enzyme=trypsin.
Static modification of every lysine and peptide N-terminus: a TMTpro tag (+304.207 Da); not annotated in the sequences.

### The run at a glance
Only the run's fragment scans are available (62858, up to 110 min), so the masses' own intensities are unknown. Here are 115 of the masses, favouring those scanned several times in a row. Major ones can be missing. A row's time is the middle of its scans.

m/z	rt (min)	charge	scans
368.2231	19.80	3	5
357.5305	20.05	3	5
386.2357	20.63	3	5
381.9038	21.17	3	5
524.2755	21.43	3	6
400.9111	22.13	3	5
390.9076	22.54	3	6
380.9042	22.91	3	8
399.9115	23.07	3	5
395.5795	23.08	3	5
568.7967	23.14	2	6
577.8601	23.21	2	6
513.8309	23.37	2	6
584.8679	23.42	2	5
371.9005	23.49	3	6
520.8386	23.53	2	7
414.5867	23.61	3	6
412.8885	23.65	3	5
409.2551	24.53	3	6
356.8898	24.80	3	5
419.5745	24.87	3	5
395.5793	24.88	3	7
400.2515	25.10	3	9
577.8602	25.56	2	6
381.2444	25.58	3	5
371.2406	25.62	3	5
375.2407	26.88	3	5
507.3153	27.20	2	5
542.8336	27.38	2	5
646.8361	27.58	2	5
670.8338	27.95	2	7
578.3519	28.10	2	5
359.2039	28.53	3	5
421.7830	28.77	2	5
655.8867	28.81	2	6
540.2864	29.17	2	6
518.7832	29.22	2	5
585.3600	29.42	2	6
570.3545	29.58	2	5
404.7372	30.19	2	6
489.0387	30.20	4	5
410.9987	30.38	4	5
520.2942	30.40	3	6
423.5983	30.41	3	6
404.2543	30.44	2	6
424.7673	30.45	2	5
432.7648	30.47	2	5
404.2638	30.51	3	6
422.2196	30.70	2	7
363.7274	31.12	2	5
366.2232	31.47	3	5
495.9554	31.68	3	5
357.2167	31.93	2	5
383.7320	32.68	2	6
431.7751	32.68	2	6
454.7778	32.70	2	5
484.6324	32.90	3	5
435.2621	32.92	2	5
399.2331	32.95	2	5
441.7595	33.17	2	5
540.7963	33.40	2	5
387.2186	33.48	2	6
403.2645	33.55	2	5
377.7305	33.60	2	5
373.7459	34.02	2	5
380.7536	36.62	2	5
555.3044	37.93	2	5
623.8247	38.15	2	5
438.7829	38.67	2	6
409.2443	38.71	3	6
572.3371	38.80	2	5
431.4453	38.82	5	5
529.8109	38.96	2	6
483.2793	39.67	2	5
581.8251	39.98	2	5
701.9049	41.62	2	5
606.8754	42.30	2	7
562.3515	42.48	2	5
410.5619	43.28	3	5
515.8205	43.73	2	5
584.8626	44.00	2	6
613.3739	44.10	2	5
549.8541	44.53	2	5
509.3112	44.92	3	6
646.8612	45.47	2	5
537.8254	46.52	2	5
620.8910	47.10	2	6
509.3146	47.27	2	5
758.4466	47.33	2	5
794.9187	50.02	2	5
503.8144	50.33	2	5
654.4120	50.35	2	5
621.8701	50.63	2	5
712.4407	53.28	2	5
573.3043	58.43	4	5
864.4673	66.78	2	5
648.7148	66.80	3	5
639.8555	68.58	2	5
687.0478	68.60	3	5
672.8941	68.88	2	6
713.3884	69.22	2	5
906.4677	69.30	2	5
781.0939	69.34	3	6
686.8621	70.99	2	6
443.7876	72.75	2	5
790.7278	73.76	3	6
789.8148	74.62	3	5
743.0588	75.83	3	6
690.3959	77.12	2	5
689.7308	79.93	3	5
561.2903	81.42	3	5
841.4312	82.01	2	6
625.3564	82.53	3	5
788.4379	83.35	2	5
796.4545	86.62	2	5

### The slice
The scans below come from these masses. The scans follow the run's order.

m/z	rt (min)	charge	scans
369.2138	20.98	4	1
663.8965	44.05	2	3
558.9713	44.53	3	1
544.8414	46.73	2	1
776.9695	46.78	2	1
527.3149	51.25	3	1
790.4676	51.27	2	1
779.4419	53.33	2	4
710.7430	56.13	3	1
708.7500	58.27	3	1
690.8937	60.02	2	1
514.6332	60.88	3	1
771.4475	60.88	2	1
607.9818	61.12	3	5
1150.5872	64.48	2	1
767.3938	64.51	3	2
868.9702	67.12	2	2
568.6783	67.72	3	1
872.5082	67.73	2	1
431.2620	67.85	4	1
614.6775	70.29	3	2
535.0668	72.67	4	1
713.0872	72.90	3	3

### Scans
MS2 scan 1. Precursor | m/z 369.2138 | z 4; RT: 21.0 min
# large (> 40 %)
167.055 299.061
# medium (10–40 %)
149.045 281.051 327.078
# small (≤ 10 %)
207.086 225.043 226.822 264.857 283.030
Annotated peaks: none
Sequence: M[Oxidation]KGQETR
Match confidence: tentative, 60%

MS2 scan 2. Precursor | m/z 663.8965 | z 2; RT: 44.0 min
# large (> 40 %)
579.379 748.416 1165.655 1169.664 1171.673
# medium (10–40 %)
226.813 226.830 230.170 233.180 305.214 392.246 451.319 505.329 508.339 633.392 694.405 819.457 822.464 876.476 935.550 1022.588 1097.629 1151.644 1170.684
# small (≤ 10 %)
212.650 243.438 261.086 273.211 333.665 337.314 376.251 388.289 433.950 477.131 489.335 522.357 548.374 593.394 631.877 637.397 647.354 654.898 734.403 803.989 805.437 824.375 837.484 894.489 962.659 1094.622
Annotated peaks: y(1) = 451.319 | y(2) = 508.339 | y(3) = 579.379 | y(4) = 694.405 | y(5) = 822.464 | y(6) = 935.550 | b(1) = 392.246 | b(2) = 505.329 | b(3) = 633.392 | b(4) = 748.416 | b(5) = 819.457 | b(6) = 876.476 | y(5)-NH3 = 805.437 | precursor-H2O²⁺ = 654.898 | intact tag = 305.214
Sequence: SLQDAGK
Match confidence: firm, 99%

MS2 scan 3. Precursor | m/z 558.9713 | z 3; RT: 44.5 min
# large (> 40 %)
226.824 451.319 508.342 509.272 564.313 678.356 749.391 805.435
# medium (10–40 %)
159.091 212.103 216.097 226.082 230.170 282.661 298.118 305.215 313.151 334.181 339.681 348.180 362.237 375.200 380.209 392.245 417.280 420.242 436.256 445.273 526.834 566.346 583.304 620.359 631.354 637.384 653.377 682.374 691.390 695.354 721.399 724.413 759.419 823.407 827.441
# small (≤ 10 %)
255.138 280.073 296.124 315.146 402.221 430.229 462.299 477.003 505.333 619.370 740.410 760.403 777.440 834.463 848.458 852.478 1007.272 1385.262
Annotated peaks: y(1) = 451.319 | y(2) = 566.346 | y(3) = 653.377 | y(4) = 740.410 | y(5) = 827.441 | b(1) = 436.256 | b(2) = 564.313 | b(3) = 678.356 | b(4) = 749.391 | b(5) = 848.458 | a(4) = 721.399 | intact tag = 305.215
Sequence: MQNAVSSSDK
Match confidence: firm, 99%
Probable co-eluting peptide: GM[Oxidation]WQQSEGK (3+), giving y(2) = 508.342 | b(2) = 509.272 | y(3) = 637.384 | b(3) = 695.354 | y(4) = 724.413 | b(4) = 823.407 | y(5) = 852.478

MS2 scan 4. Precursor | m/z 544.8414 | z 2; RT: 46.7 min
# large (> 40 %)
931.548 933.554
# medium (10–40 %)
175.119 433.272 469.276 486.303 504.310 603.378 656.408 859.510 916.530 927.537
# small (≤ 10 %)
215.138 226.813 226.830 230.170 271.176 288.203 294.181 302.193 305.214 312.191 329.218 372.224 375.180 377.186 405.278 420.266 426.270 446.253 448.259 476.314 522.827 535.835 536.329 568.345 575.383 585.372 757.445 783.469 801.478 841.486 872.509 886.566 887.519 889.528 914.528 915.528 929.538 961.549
Annotated peaks: y(1) = 175.119 | y(2) = 288.203 | y(4) = 486.303 | y(5) = 585.372 | y(6) = 656.408 | b(1) = 433.272 | b(2) = 504.310 | b(3) = 603.378 | b(5) = 801.478 | y(2)-NH3 = 271.176 | y(3)-NH3 = 372.224 | y(4)-NH3 = 469.276 | y(5)-NH3 = 568.345 | b(5)-H2O = 783.469 | a(1) = 405.278 | a(2) = 476.314 | a(3) = 575.383 | precursor-H2O²⁺ = 535.835 | precursor-NH3²⁺ = 536.329 | PTL-H2O internal = 294.181 | PTL internal = 312.191 | intact tag = 305.214
Sequence: QAVPTLR
Match confidence: firm, 99%

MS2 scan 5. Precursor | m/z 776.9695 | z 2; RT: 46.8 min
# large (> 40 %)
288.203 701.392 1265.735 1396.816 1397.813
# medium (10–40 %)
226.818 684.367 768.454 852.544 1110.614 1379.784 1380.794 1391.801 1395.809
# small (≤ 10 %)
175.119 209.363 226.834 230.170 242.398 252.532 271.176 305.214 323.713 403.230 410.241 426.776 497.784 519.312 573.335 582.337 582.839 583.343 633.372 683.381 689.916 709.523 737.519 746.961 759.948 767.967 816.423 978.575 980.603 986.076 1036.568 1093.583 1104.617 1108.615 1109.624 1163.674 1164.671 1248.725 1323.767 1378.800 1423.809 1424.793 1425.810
Annotated peaks: y(1) = 175.119 | y(2) = 288.203 | y(3) = 403.230 | y(5) = 573.335 | y(6) = 701.392 | y(7) = 816.423 | b(1) = 737.519 | b(2) = 852.544 | b(3) = 980.603 | b(4)²⁺ = 519.312 | b(6) = 1265.735 | b(6)²⁺ = 633.372 | b(7)²⁺ = 689.916 | y(2)-NH3 = 271.176 | y(6)-H2O = 683.381 | y(6)-NH3 = 684.367 | a(1) = 709.523 | precursor-H2O²⁺ = 767.967 | precursor-NH3²⁺ = 768.454 | intact tag = 305.214
Sequence: KDQGIDLR
Match confidence: firm, 99%

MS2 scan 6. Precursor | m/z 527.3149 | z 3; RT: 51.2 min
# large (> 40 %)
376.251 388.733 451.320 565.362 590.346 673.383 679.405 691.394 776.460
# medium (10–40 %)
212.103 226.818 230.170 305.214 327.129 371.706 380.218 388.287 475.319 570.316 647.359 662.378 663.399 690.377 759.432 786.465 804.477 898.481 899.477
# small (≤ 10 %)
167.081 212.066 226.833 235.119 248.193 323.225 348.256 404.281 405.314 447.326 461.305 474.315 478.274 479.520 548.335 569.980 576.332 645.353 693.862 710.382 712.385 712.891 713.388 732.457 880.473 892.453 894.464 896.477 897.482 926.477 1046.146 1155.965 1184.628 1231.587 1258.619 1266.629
Annotated peaks: y(1) = 451.320 | y(2) = 565.362 | y(3) = 679.405 | y(4) = 776.460 | y(4)²⁺ = 388.733 | b(1) = 376.251 | b(2) = 475.319 | b(3) = 590.346 | b(4) = 691.394 | b(5) = 804.477 | y(2)-NH3 = 548.335 | y(3)-NH3 = 662.378 | y(4)-NH3 = 759.432 | y(4)-NH3²⁺ = 380.218 | b(4)-H2O = 673.383 | b(5)-H2O = 786.465 | a(1) = 348.256 | a(2) = 447.326 | a(4) = 663.399 | PN internal = 212.103 | intact tag = 305.214
Sequence: AVDTLPNNK
Match confidence: firm, 99%

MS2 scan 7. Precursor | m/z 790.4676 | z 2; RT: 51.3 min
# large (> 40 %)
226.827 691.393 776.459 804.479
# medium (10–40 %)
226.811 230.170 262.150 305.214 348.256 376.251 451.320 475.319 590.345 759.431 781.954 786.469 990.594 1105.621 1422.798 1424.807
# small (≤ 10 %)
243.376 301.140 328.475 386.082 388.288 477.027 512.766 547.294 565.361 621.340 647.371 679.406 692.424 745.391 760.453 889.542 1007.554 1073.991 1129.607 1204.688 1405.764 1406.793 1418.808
The same neutral mass as scan 6, in a different charge state and at about the same time. Recurring here: that scan's b(2), b(3), b(4), b(5), y(1), y(2), y(3) and y(4).
Annotated peaks: y(1) = 451.320 | y(2) = 565.361 | y(3) = 679.406 | y(4) = 776.459 | y(5) = 889.542 | y(6) = 990.594 | y(7) = 1105.621 | y(8) = 1204.688 | b(1) = 376.251 | b(2) = 475.319 | b(3) = 590.345 | b(4) = 691.393 | b(5) = 804.479 | b(8) = 1129.607 | y(4)-NH3 = 759.431 | b(5)-H2O = 786.469 | a(1) = 348.256 | precursor-NH3²⁺ = 781.954 | intact tag = 305.214
Sequence: AVDTLPNNK
Match confidence: firm, 99%

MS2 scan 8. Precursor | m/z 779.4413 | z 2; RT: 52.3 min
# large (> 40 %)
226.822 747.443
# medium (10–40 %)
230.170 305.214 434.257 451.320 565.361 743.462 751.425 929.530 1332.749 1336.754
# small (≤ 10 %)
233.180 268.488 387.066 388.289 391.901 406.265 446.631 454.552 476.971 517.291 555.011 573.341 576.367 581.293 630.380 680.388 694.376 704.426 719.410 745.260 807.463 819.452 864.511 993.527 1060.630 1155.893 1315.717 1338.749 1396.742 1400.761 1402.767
Annotated peaks: y(1) = 451.320 | y(2) = 565.361 | y(3) = 680.388 | y(4) = 751.425 | y(5) = 864.511 | b(1) = 434.257 | b(2) = 581.293 | b(3) = 694.376 | b(4) = 807.463 | b(6) = 993.527 | y(7)-CH4SO = 1060.630 | b(2)-CH4SO = 517.291 | b(3)-CH4SO = 630.380 | b(4)-CH4SO = 743.462 | b(6)-CH4SO = 929.530 | a(1) = 406.265 | precursor-CH4SO²⁺ = 747.443 | intact tag = 305.214
Sequence: EM[Oxidation]IIADNK
Match confidence: firm, 99%

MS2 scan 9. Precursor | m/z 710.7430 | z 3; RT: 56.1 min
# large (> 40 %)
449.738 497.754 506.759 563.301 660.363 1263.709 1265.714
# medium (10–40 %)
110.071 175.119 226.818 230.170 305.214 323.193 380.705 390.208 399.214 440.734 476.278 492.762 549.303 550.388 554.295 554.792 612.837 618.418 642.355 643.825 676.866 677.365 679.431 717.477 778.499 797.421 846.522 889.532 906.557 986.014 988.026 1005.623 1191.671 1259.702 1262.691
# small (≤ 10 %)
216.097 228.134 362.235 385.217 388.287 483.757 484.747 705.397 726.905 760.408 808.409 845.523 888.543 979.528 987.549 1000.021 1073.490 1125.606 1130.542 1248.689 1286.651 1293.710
Annotated peaks: y(2) = 550.388 | y(3) = 679.431 | y(4) = 778.499 | y(5) = 906.557 | y(6) = 1005.623 | b(1) = 362.235 | b(2) = 476.278 | b(4) = 660.363 | b(5) = 797.421 | b(5)²⁺ = 399.214 | b(6)²⁺ = 449.738 | b(7)²⁺ = 506.759 | b(8) = 1125.606 | b(8)²⁺ = 563.301 | b(9)²⁺ = 612.837 | b(10)²⁺ = 676.866 | y(5)-H2O = 888.543 | y(5)-NH3 = 889.532 | b(4)-H2O = 642.355 | b(5)-H2O²⁺ = 390.208 | b(6)-H2O²⁺ = 440.734 | b(7)-H2O²⁺ = 497.754 | b(8)-H2O²⁺ = 554.295 | b(8)-NH3²⁺ = 554.792 | TN internal = 216.097 | NL internal = 228.134 | H immonium = 110.071 | intact tag = 305.214 | b(10)²⁺ isotope = 677.365
Sequence: GNPSHTNLVQVEKV
Match confidence: firm, 99%
Probable co-eluting peptide: VLTVEPVQSDDTNVRR (3+), giving y(1) = 175.119 | b(3) = 618.418 | b(4) = 717.477 | y(6) = 760.408 | b(5) = 846.522 | y(11) = 1286.651

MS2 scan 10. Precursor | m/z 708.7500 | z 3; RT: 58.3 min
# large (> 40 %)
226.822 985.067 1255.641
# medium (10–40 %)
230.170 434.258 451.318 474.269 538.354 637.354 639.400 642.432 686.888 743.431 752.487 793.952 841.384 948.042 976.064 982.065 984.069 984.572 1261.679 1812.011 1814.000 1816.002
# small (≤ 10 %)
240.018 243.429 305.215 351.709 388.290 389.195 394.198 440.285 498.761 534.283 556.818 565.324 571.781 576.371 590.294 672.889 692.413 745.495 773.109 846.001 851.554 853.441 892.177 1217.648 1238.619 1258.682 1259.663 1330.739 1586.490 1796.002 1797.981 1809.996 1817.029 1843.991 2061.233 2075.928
Annotated peaks: y(1) = 451.318 | y(2) = 538.354 | y(3) = 639.400 | y(4) = 752.487 | y(5) = 851.554 | y(6)²⁺ = 642.432 | y(9)²⁺ = 846.001 | b(1) = 434.258 | b(4) = 841.384 | b(5)²⁺ = 637.354 | b(6)²⁺ = 686.888 | b(7)²⁺ = 743.431 | b(8)²⁺ = 793.952 | intact tag = 305.215
Sequence: EYEDKVLTSK
Match confidence: firm, 99%

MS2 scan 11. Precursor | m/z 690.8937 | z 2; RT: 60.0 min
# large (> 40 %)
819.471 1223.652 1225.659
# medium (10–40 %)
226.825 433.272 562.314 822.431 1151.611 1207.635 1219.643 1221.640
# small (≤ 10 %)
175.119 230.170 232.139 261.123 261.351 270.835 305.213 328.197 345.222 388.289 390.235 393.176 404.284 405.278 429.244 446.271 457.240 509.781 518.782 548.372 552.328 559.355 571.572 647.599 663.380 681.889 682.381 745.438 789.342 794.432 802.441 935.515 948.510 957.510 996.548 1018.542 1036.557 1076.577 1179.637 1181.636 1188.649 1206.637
Annotated peaks: y(1) = 175.119 | y(2) = 232.139 | y(3) = 345.222 | y(4) = 446.271 | y(5) = 559.355 | y(7) = 819.471 | y(8) = 948.510 | b(1) = 433.272 | b(2) = 562.314 | b(4) = 822.431 | b(5) = 935.515 | b(6) = 1036.557 | y(3)-NH3 = 328.197 | y(4)-NH3 = 429.244 | y(7)-NH3 = 802.441 | b(6)-H2O = 1018.542 | b(8)-H2O = 1188.649 | a(1) = 405.278 | a(4) = 794.432 | precursor-H2O²⁺ = 681.889 | precursor-NH3²⁺ = 682.381 | intact tag = 305.213
Sequence: QEPYITLGR
Match confidence: firm, 99%

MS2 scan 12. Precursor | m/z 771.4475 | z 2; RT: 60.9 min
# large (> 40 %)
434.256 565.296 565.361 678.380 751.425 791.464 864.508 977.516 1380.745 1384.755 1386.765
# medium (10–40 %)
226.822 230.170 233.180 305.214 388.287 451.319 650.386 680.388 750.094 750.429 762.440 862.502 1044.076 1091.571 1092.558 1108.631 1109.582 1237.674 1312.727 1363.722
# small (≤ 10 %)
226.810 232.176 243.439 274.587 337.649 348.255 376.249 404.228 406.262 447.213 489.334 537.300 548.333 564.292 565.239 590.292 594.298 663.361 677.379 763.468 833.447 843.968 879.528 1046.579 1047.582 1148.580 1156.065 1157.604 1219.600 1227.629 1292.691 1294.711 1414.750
Against scan 8, the neutral mass is about 15.99 Da lighter. The peaks in common include that scan's b(1), y(1), y(2), y(3), y(4) and y(5). Moved by the same mass: scan 8's b(2) to 565.296, b(3) to 678.380, b(4) to 791.464.
Annotated peaks: y(1) = 451.319 | y(2) = 565.361 | y(3) = 680.388 | y(4) = 751.425 | y(5) = 864.508 | y(7) = 1108.631 | b(1) = 434.256 | b(2) = 565.296 | b(3) = 678.380 | b(4) = 791.464 | b(5) = 862.502 | b(7) = 1091.571 | y(2)-NH3 = 548.333 | y(3)-NH3 = 663.361 | a(1) = 406.262 | a(2) = 537.300 | a(3) = 650.386 | a(4) = 763.468 | precursor-H2O²⁺ = 762.440 | intact tag = 305.214
Sequence: EMIIADNK
Match confidence: firm, 99%

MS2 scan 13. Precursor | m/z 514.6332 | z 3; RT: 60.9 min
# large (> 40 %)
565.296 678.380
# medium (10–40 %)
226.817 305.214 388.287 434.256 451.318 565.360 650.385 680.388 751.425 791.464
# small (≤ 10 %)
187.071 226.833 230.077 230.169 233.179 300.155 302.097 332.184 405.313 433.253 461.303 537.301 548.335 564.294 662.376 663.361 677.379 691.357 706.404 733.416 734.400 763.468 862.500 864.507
The same neutral mass as scan 12, at another charge and at about the same time. The peaks in common include scan 12's b(3), b(4), b(5), y(1), y(2), y(3), y(4) and y(5).
Annotated peaks: y(1) = 451.318 | y(2) = 565.360 | y(3) = 680.388 | y(4) = 751.425 | y(5) = 864.507 | b(1) = 434.256 | b(2) = 565.296 | b(3) = 678.380 | b(4) = 791.464 | b(5) = 862.500 | y(2)-NH3 = 548.335 | y(3)-H2O = 662.376 | y(3)-NH3 = 663.361 | y(3)-NH3²⁺ = 332.184 | y(4)-H2O = 733.416 | y(4)-NH3 = 734.400 | a(2) = 537.301 | a(3) = 650.385 | a(4) = 763.468 | AD internal = 187.071 | DN internal = 230.077 | IAD internal = 300.155 | intact tag = 305.214
Sequence: EMIIADNK
Match confidence: firm, 99%

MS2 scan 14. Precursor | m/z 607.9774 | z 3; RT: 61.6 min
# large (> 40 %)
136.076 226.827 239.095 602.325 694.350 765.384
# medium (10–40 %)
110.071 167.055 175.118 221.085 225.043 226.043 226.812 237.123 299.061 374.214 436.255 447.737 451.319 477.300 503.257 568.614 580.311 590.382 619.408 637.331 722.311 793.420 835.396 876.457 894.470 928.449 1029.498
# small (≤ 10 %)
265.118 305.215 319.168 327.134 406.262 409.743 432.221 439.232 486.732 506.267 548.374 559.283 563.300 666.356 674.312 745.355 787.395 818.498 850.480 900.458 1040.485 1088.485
Annotated peaks: y(1) = 175.118 | y(3) = 374.214 | y(4) = 503.257 | y(5) = 602.325 | y(6) = 765.384 | y(7) = 928.449 | y(8) = 1029.498 | b(1) = 436.255 | b(3) = 580.311 | b(4) = 637.331 | b(5) = 694.350 | b(6) = 793.420 | b(7) = 894.470 | b(7)-H2O = 876.457 | a(5) = 666.356 | TY-CO internal = 237.123 | TY internal = 265.118 | YY internal = 327.134 | Y immonium = 136.076 | intact tag = 305.215
Sequence: MSGGGVTYYVEQAR
Match confidence: firm, 99%

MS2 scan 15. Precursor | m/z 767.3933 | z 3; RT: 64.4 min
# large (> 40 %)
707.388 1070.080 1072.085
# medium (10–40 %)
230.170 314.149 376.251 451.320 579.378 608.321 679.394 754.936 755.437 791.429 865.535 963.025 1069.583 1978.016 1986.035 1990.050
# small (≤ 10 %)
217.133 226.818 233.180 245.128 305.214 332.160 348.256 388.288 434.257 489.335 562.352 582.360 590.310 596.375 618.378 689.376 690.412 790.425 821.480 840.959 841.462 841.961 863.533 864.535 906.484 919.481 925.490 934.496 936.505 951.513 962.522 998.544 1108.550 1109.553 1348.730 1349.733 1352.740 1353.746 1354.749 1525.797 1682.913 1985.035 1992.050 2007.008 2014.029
Annotated peaks: y(1) = 451.320 | y(2) = 579.378 | y(4) = 821.480 | y(5) = 936.505 | b(1) = 434.257 | b(3) = 608.321 | b(4) = 707.388 | b(6) = 951.513 | y(2)-NH3 = 562.352 | y(3)-NH3 = 690.412 | y(5)-NH3 = 919.481 | b(3)-H2O = 590.310 | b(4)-H2O = 689.376 | a(4) = 679.394 | PFS-H2O internal = 314.149 | PFS internal = 332.160 | intact tag = 305.214
Sequence: ESSVPFSYYDNQQK
Match confidence: firm, 99%

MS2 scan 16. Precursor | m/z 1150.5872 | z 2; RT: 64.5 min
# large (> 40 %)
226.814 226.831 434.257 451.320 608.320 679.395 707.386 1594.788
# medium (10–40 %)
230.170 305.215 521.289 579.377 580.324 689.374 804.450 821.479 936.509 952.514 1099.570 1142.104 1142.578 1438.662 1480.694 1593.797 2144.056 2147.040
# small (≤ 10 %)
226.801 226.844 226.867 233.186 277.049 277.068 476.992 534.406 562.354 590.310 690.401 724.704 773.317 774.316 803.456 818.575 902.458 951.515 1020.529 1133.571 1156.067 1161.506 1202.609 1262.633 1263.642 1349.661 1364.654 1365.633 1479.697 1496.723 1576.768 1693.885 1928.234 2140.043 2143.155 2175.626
Same neutral mass as scan 15, in a different charge state and at about the same time. Shared peaks include scan 15's b(1), b(3), b(4), b(6), y(1), y(2), y(4) and y(5).
Annotated peaks: y(1) = 451.320 | y(2) = 579.377 | y(4) = 821.479 | y(5) = 936.509 | y(6) = 1099.570 | y(7) = 1262.633 | y(8) = 1349.661 | y(9) = 1496.723 | y(10) = 1593.797 | b(1) = 434.257 | b(2) = 521.289 | b(3) = 608.320 | b(4) = 707.386 | b(5) = 804.450 | b(6) = 951.515 | b(10) = 1479.697 | y(2)-NH3 = 562.354 | y(10)-NH3 = 1576.768 | b(3)-H2O = 590.310 | b(4)-H2O = 689.374 | b(7)-H2O = 1020.529 | a(3) = 580.324 | a(4) = 679.395 | PFSYYD internal = 773.317 | intact tag = 305.215 | y(7) isotope = 1263.642 | b(10) isotope = 1480.694
Sequence: ESSVPFSYYDNQQK
Match confidence: firm, 99%

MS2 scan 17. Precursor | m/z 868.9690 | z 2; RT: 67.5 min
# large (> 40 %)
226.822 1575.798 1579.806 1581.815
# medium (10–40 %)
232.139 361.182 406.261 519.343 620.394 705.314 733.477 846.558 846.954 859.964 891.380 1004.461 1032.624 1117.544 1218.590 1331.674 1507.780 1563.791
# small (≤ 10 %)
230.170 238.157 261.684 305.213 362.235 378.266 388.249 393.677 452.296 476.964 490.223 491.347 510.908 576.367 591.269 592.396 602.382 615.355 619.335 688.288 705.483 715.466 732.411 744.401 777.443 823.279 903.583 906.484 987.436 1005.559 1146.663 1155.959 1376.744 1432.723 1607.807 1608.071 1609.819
Annotated peaks: y(2) = 232.139 | y(3) = 361.182 | y(4) = 490.223 | y(5) = 591.269 | y(6) = 705.314 | y(8) = 891.380 | y(9) = 1004.461 | y(10) = 1117.544 | y(11) = 1218.590 | y(12) = 1331.674 | b(1) = 406.261 | b(2) = 519.343 | b(3) = 620.394 | b(4) = 733.477 | b(5) = 846.558 | b(6) = 903.583 | b(7) = 1032.624 | b(8) = 1146.663 | b(10) = 1376.744 | y(6)-NH3 = 688.288 | y(9)-NH3 = 987.436 | b(3)-H2O = 602.382 | b(4)-H2O = 715.466 | a(1) = 378.266 | a(2) = 491.347 | a(3) = 592.396 | a(4) = 705.483 | precursor-H2O²⁺ = 859.964 | intact tag = 305.213
Sequence: TLTLLGENTEEGR
Match confidence: firm, 99%

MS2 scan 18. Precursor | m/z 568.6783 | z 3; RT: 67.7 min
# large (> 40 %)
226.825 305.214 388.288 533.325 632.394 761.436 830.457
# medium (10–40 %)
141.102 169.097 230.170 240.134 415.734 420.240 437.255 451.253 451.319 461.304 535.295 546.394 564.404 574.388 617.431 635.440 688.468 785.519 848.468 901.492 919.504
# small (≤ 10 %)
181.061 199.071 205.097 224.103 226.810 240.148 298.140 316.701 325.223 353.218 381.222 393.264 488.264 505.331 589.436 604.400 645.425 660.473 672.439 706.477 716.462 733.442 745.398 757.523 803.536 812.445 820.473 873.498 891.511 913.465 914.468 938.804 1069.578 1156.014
Annotated peaks: none
Sequence: no confident match

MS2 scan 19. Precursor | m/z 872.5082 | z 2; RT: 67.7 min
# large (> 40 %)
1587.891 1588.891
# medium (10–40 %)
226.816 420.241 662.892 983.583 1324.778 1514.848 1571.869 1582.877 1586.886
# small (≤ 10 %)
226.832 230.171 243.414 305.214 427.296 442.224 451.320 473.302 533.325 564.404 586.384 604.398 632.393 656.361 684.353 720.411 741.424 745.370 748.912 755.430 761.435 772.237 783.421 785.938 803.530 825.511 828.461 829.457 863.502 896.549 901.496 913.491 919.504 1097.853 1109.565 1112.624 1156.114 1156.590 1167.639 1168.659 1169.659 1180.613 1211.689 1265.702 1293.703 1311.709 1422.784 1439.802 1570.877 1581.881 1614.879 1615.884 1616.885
Annotated peaks: none
Sequence: no peptide assigned

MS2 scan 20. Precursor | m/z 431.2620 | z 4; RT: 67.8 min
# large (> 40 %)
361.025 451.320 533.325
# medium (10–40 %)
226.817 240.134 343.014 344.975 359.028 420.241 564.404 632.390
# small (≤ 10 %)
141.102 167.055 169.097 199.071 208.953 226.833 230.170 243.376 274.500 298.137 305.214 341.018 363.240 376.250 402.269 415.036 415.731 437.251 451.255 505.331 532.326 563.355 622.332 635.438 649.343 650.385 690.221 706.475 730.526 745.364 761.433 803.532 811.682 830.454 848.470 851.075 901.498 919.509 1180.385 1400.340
Annotated peaks: y(1) = 451.320 | y(2) = 564.404 | y(3) = 635.438 | y(4) = 706.475 | y(5) = 803.532 | y(5)²⁺ = 402.269 | b(1) = 420.241 | b(2) = 533.325 | b(3) = 632.390 | b(4) = 761.433 | b(5) = 848.470 | b(6) = 919.509 | b(5)-H2O = 830.454 | b(6)-H2O = 901.498 | a(2) = 505.331 | AP-CO internal = 141.102 | AP internal = 169.097 | APA internal = 240.134 | intact tag = 305.214
Sequence: DLVESAPAALK
Match confidence: firm, 99%

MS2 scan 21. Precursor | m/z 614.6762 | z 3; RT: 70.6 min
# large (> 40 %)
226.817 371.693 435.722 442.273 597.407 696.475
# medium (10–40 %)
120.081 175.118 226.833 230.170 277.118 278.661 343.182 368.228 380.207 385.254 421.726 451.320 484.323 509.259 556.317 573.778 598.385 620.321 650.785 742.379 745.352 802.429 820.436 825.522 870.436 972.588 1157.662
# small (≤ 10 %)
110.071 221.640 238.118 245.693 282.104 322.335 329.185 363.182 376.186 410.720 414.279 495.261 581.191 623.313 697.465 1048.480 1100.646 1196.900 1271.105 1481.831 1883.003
Annotated peaks: y(1) = 175.118 | y(3) = 385.254 | y(4) = 484.323 | y(5) = 597.407 | y(6) = 696.475 | y(7) = 825.522 | y(8) = 972.588 | y(9) = 1100.646 | y(10) = 1157.662 | b(1) = 442.273 | b(1)²⁺ = 221.640 | b(2) = 556.317 | b(2)²⁺ = 278.661 | b(3)²⁺ = 343.182 | b(4) = 742.379 | b(4)²⁺ = 371.693 | b(5) = 870.436 | b(5)²⁺ = 435.722 | b(6)²⁺ = 509.259 | b(7)²⁺ = 573.778 | b(8)²⁺ = 623.313 | y(3)-NH3 = 368.228 | b(4)-NH3²⁺ = 363.182 | a(1) = 414.279 | FE internal = 277.118 | FEV internal = 376.186 | H immonium = 110.071 | F immonium = 120.081
Sequence: HNEGQFEVLVPLR
Match confidence: firm, 99%

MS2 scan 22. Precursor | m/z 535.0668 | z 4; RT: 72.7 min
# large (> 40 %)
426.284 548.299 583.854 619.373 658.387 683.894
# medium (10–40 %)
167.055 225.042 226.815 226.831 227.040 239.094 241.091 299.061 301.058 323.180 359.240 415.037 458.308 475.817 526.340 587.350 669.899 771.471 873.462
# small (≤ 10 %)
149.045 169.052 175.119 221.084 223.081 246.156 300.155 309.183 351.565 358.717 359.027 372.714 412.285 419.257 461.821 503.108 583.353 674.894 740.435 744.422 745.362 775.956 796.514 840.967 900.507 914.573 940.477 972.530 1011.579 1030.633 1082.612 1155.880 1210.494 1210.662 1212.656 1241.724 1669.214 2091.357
Annotated peaks: y(1) = 175.119 | y(2) = 246.156 | y(3) = 359.240 | y(4) = 458.308 | y(5) = 587.350 | y(6) = 658.387 | y(7) = 771.471 | y(8) = 900.507 | b(1) = 419.257 | b(2)²⁺ = 426.284 | b(3)²⁺ = 475.817 | b(4)²⁺ = 526.340 | b(5)²⁺ = 583.854 | b(6)²⁺ = 619.373 | b(7)²⁺ = 683.894 | b(8)²⁺ = 740.435 | b(9)²⁺ = 775.956 | b(7)-H2O²⁺ = 674.894 | AEV internal = 300.155
Sequence: NKVTDAEIAEVLAR
Match confidence: firm, 99%

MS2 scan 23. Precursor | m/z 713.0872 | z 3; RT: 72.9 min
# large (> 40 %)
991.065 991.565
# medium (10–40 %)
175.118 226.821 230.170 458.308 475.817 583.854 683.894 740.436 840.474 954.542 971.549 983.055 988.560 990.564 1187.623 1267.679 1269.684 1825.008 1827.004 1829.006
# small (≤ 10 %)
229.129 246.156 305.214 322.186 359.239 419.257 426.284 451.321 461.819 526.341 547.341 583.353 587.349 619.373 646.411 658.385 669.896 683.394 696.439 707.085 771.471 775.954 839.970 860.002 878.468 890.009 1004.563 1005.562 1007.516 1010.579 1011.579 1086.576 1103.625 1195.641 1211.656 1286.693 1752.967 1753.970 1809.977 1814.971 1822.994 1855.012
The same neutral mass as scan 22, at another charge and at about the same time. Recurring here: that scan's b(9)²⁺, y(1), y(2), y(3), y(4), y(5), y(6) and y(7).
Annotated peaks: y(1) = 175.118 | y(2) = 246.156 | y(3) = 359.239 | y(4) = 458.308 | y(5) = 587.349 | y(6) = 658.385 | y(7) = 771.471 | y(9) = 971.549 | y(10) = 1086.576 | y(11) = 1187.623 | y(12) = 1286.693 | y(13)²⁺ = 860.002 | b(1) = 419.257 | b(2)²⁺ = 426.284 | b(3)²⁺ = 475.817 | b(4)²⁺ = 526.341 | b(5)²⁺ = 583.854 | b(6)²⁺ = 619.373 | b(7)²⁺ = 683.894 | b(8)²⁺ = 740.436 | b(9)²⁺ = 775.954 | b(10)²⁺ = 840.474 | b(11)²⁺ = 890.009 | y(2)-NH3 = 229.129 | precursor-H2O³⁺ = 707.085 | intact tag = 305.214
Sequence: NKVTDAEIAEVLAR
Match confidence: firm, 99%

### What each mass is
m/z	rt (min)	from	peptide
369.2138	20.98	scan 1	M[Oxidation]KGQETR (uncertain)
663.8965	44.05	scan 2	SLQDAGK
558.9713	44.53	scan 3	MQNAVSSSDK
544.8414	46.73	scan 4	QAVPTLR
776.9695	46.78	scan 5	KDQGIDLR
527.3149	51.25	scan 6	AVDTLPNNK
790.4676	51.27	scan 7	AVDTLPNNK
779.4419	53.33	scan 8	EM[Oxidation]IIADNK
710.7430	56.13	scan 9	GNPSHTNLVQVEKV
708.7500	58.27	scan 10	EYEDKVLTSK
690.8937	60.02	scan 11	QEPYITLGR
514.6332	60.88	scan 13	EMIIADNK
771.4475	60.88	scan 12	EMIIADNK
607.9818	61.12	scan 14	MSGGGVTYYVEQAR
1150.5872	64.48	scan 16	ESSVPFSYYDNQQK
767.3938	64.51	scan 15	ESSVPFSYYDNQQK
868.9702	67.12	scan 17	TLTLLGENTEEGR
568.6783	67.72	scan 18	unassigned
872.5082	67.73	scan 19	unassigned
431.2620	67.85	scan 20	DLVESAPAALK
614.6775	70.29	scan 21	HNEGQFEVLVPLR
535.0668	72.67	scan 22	NKVTDAEIAEVLAR
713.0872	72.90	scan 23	NKVTDAEIAEVLAR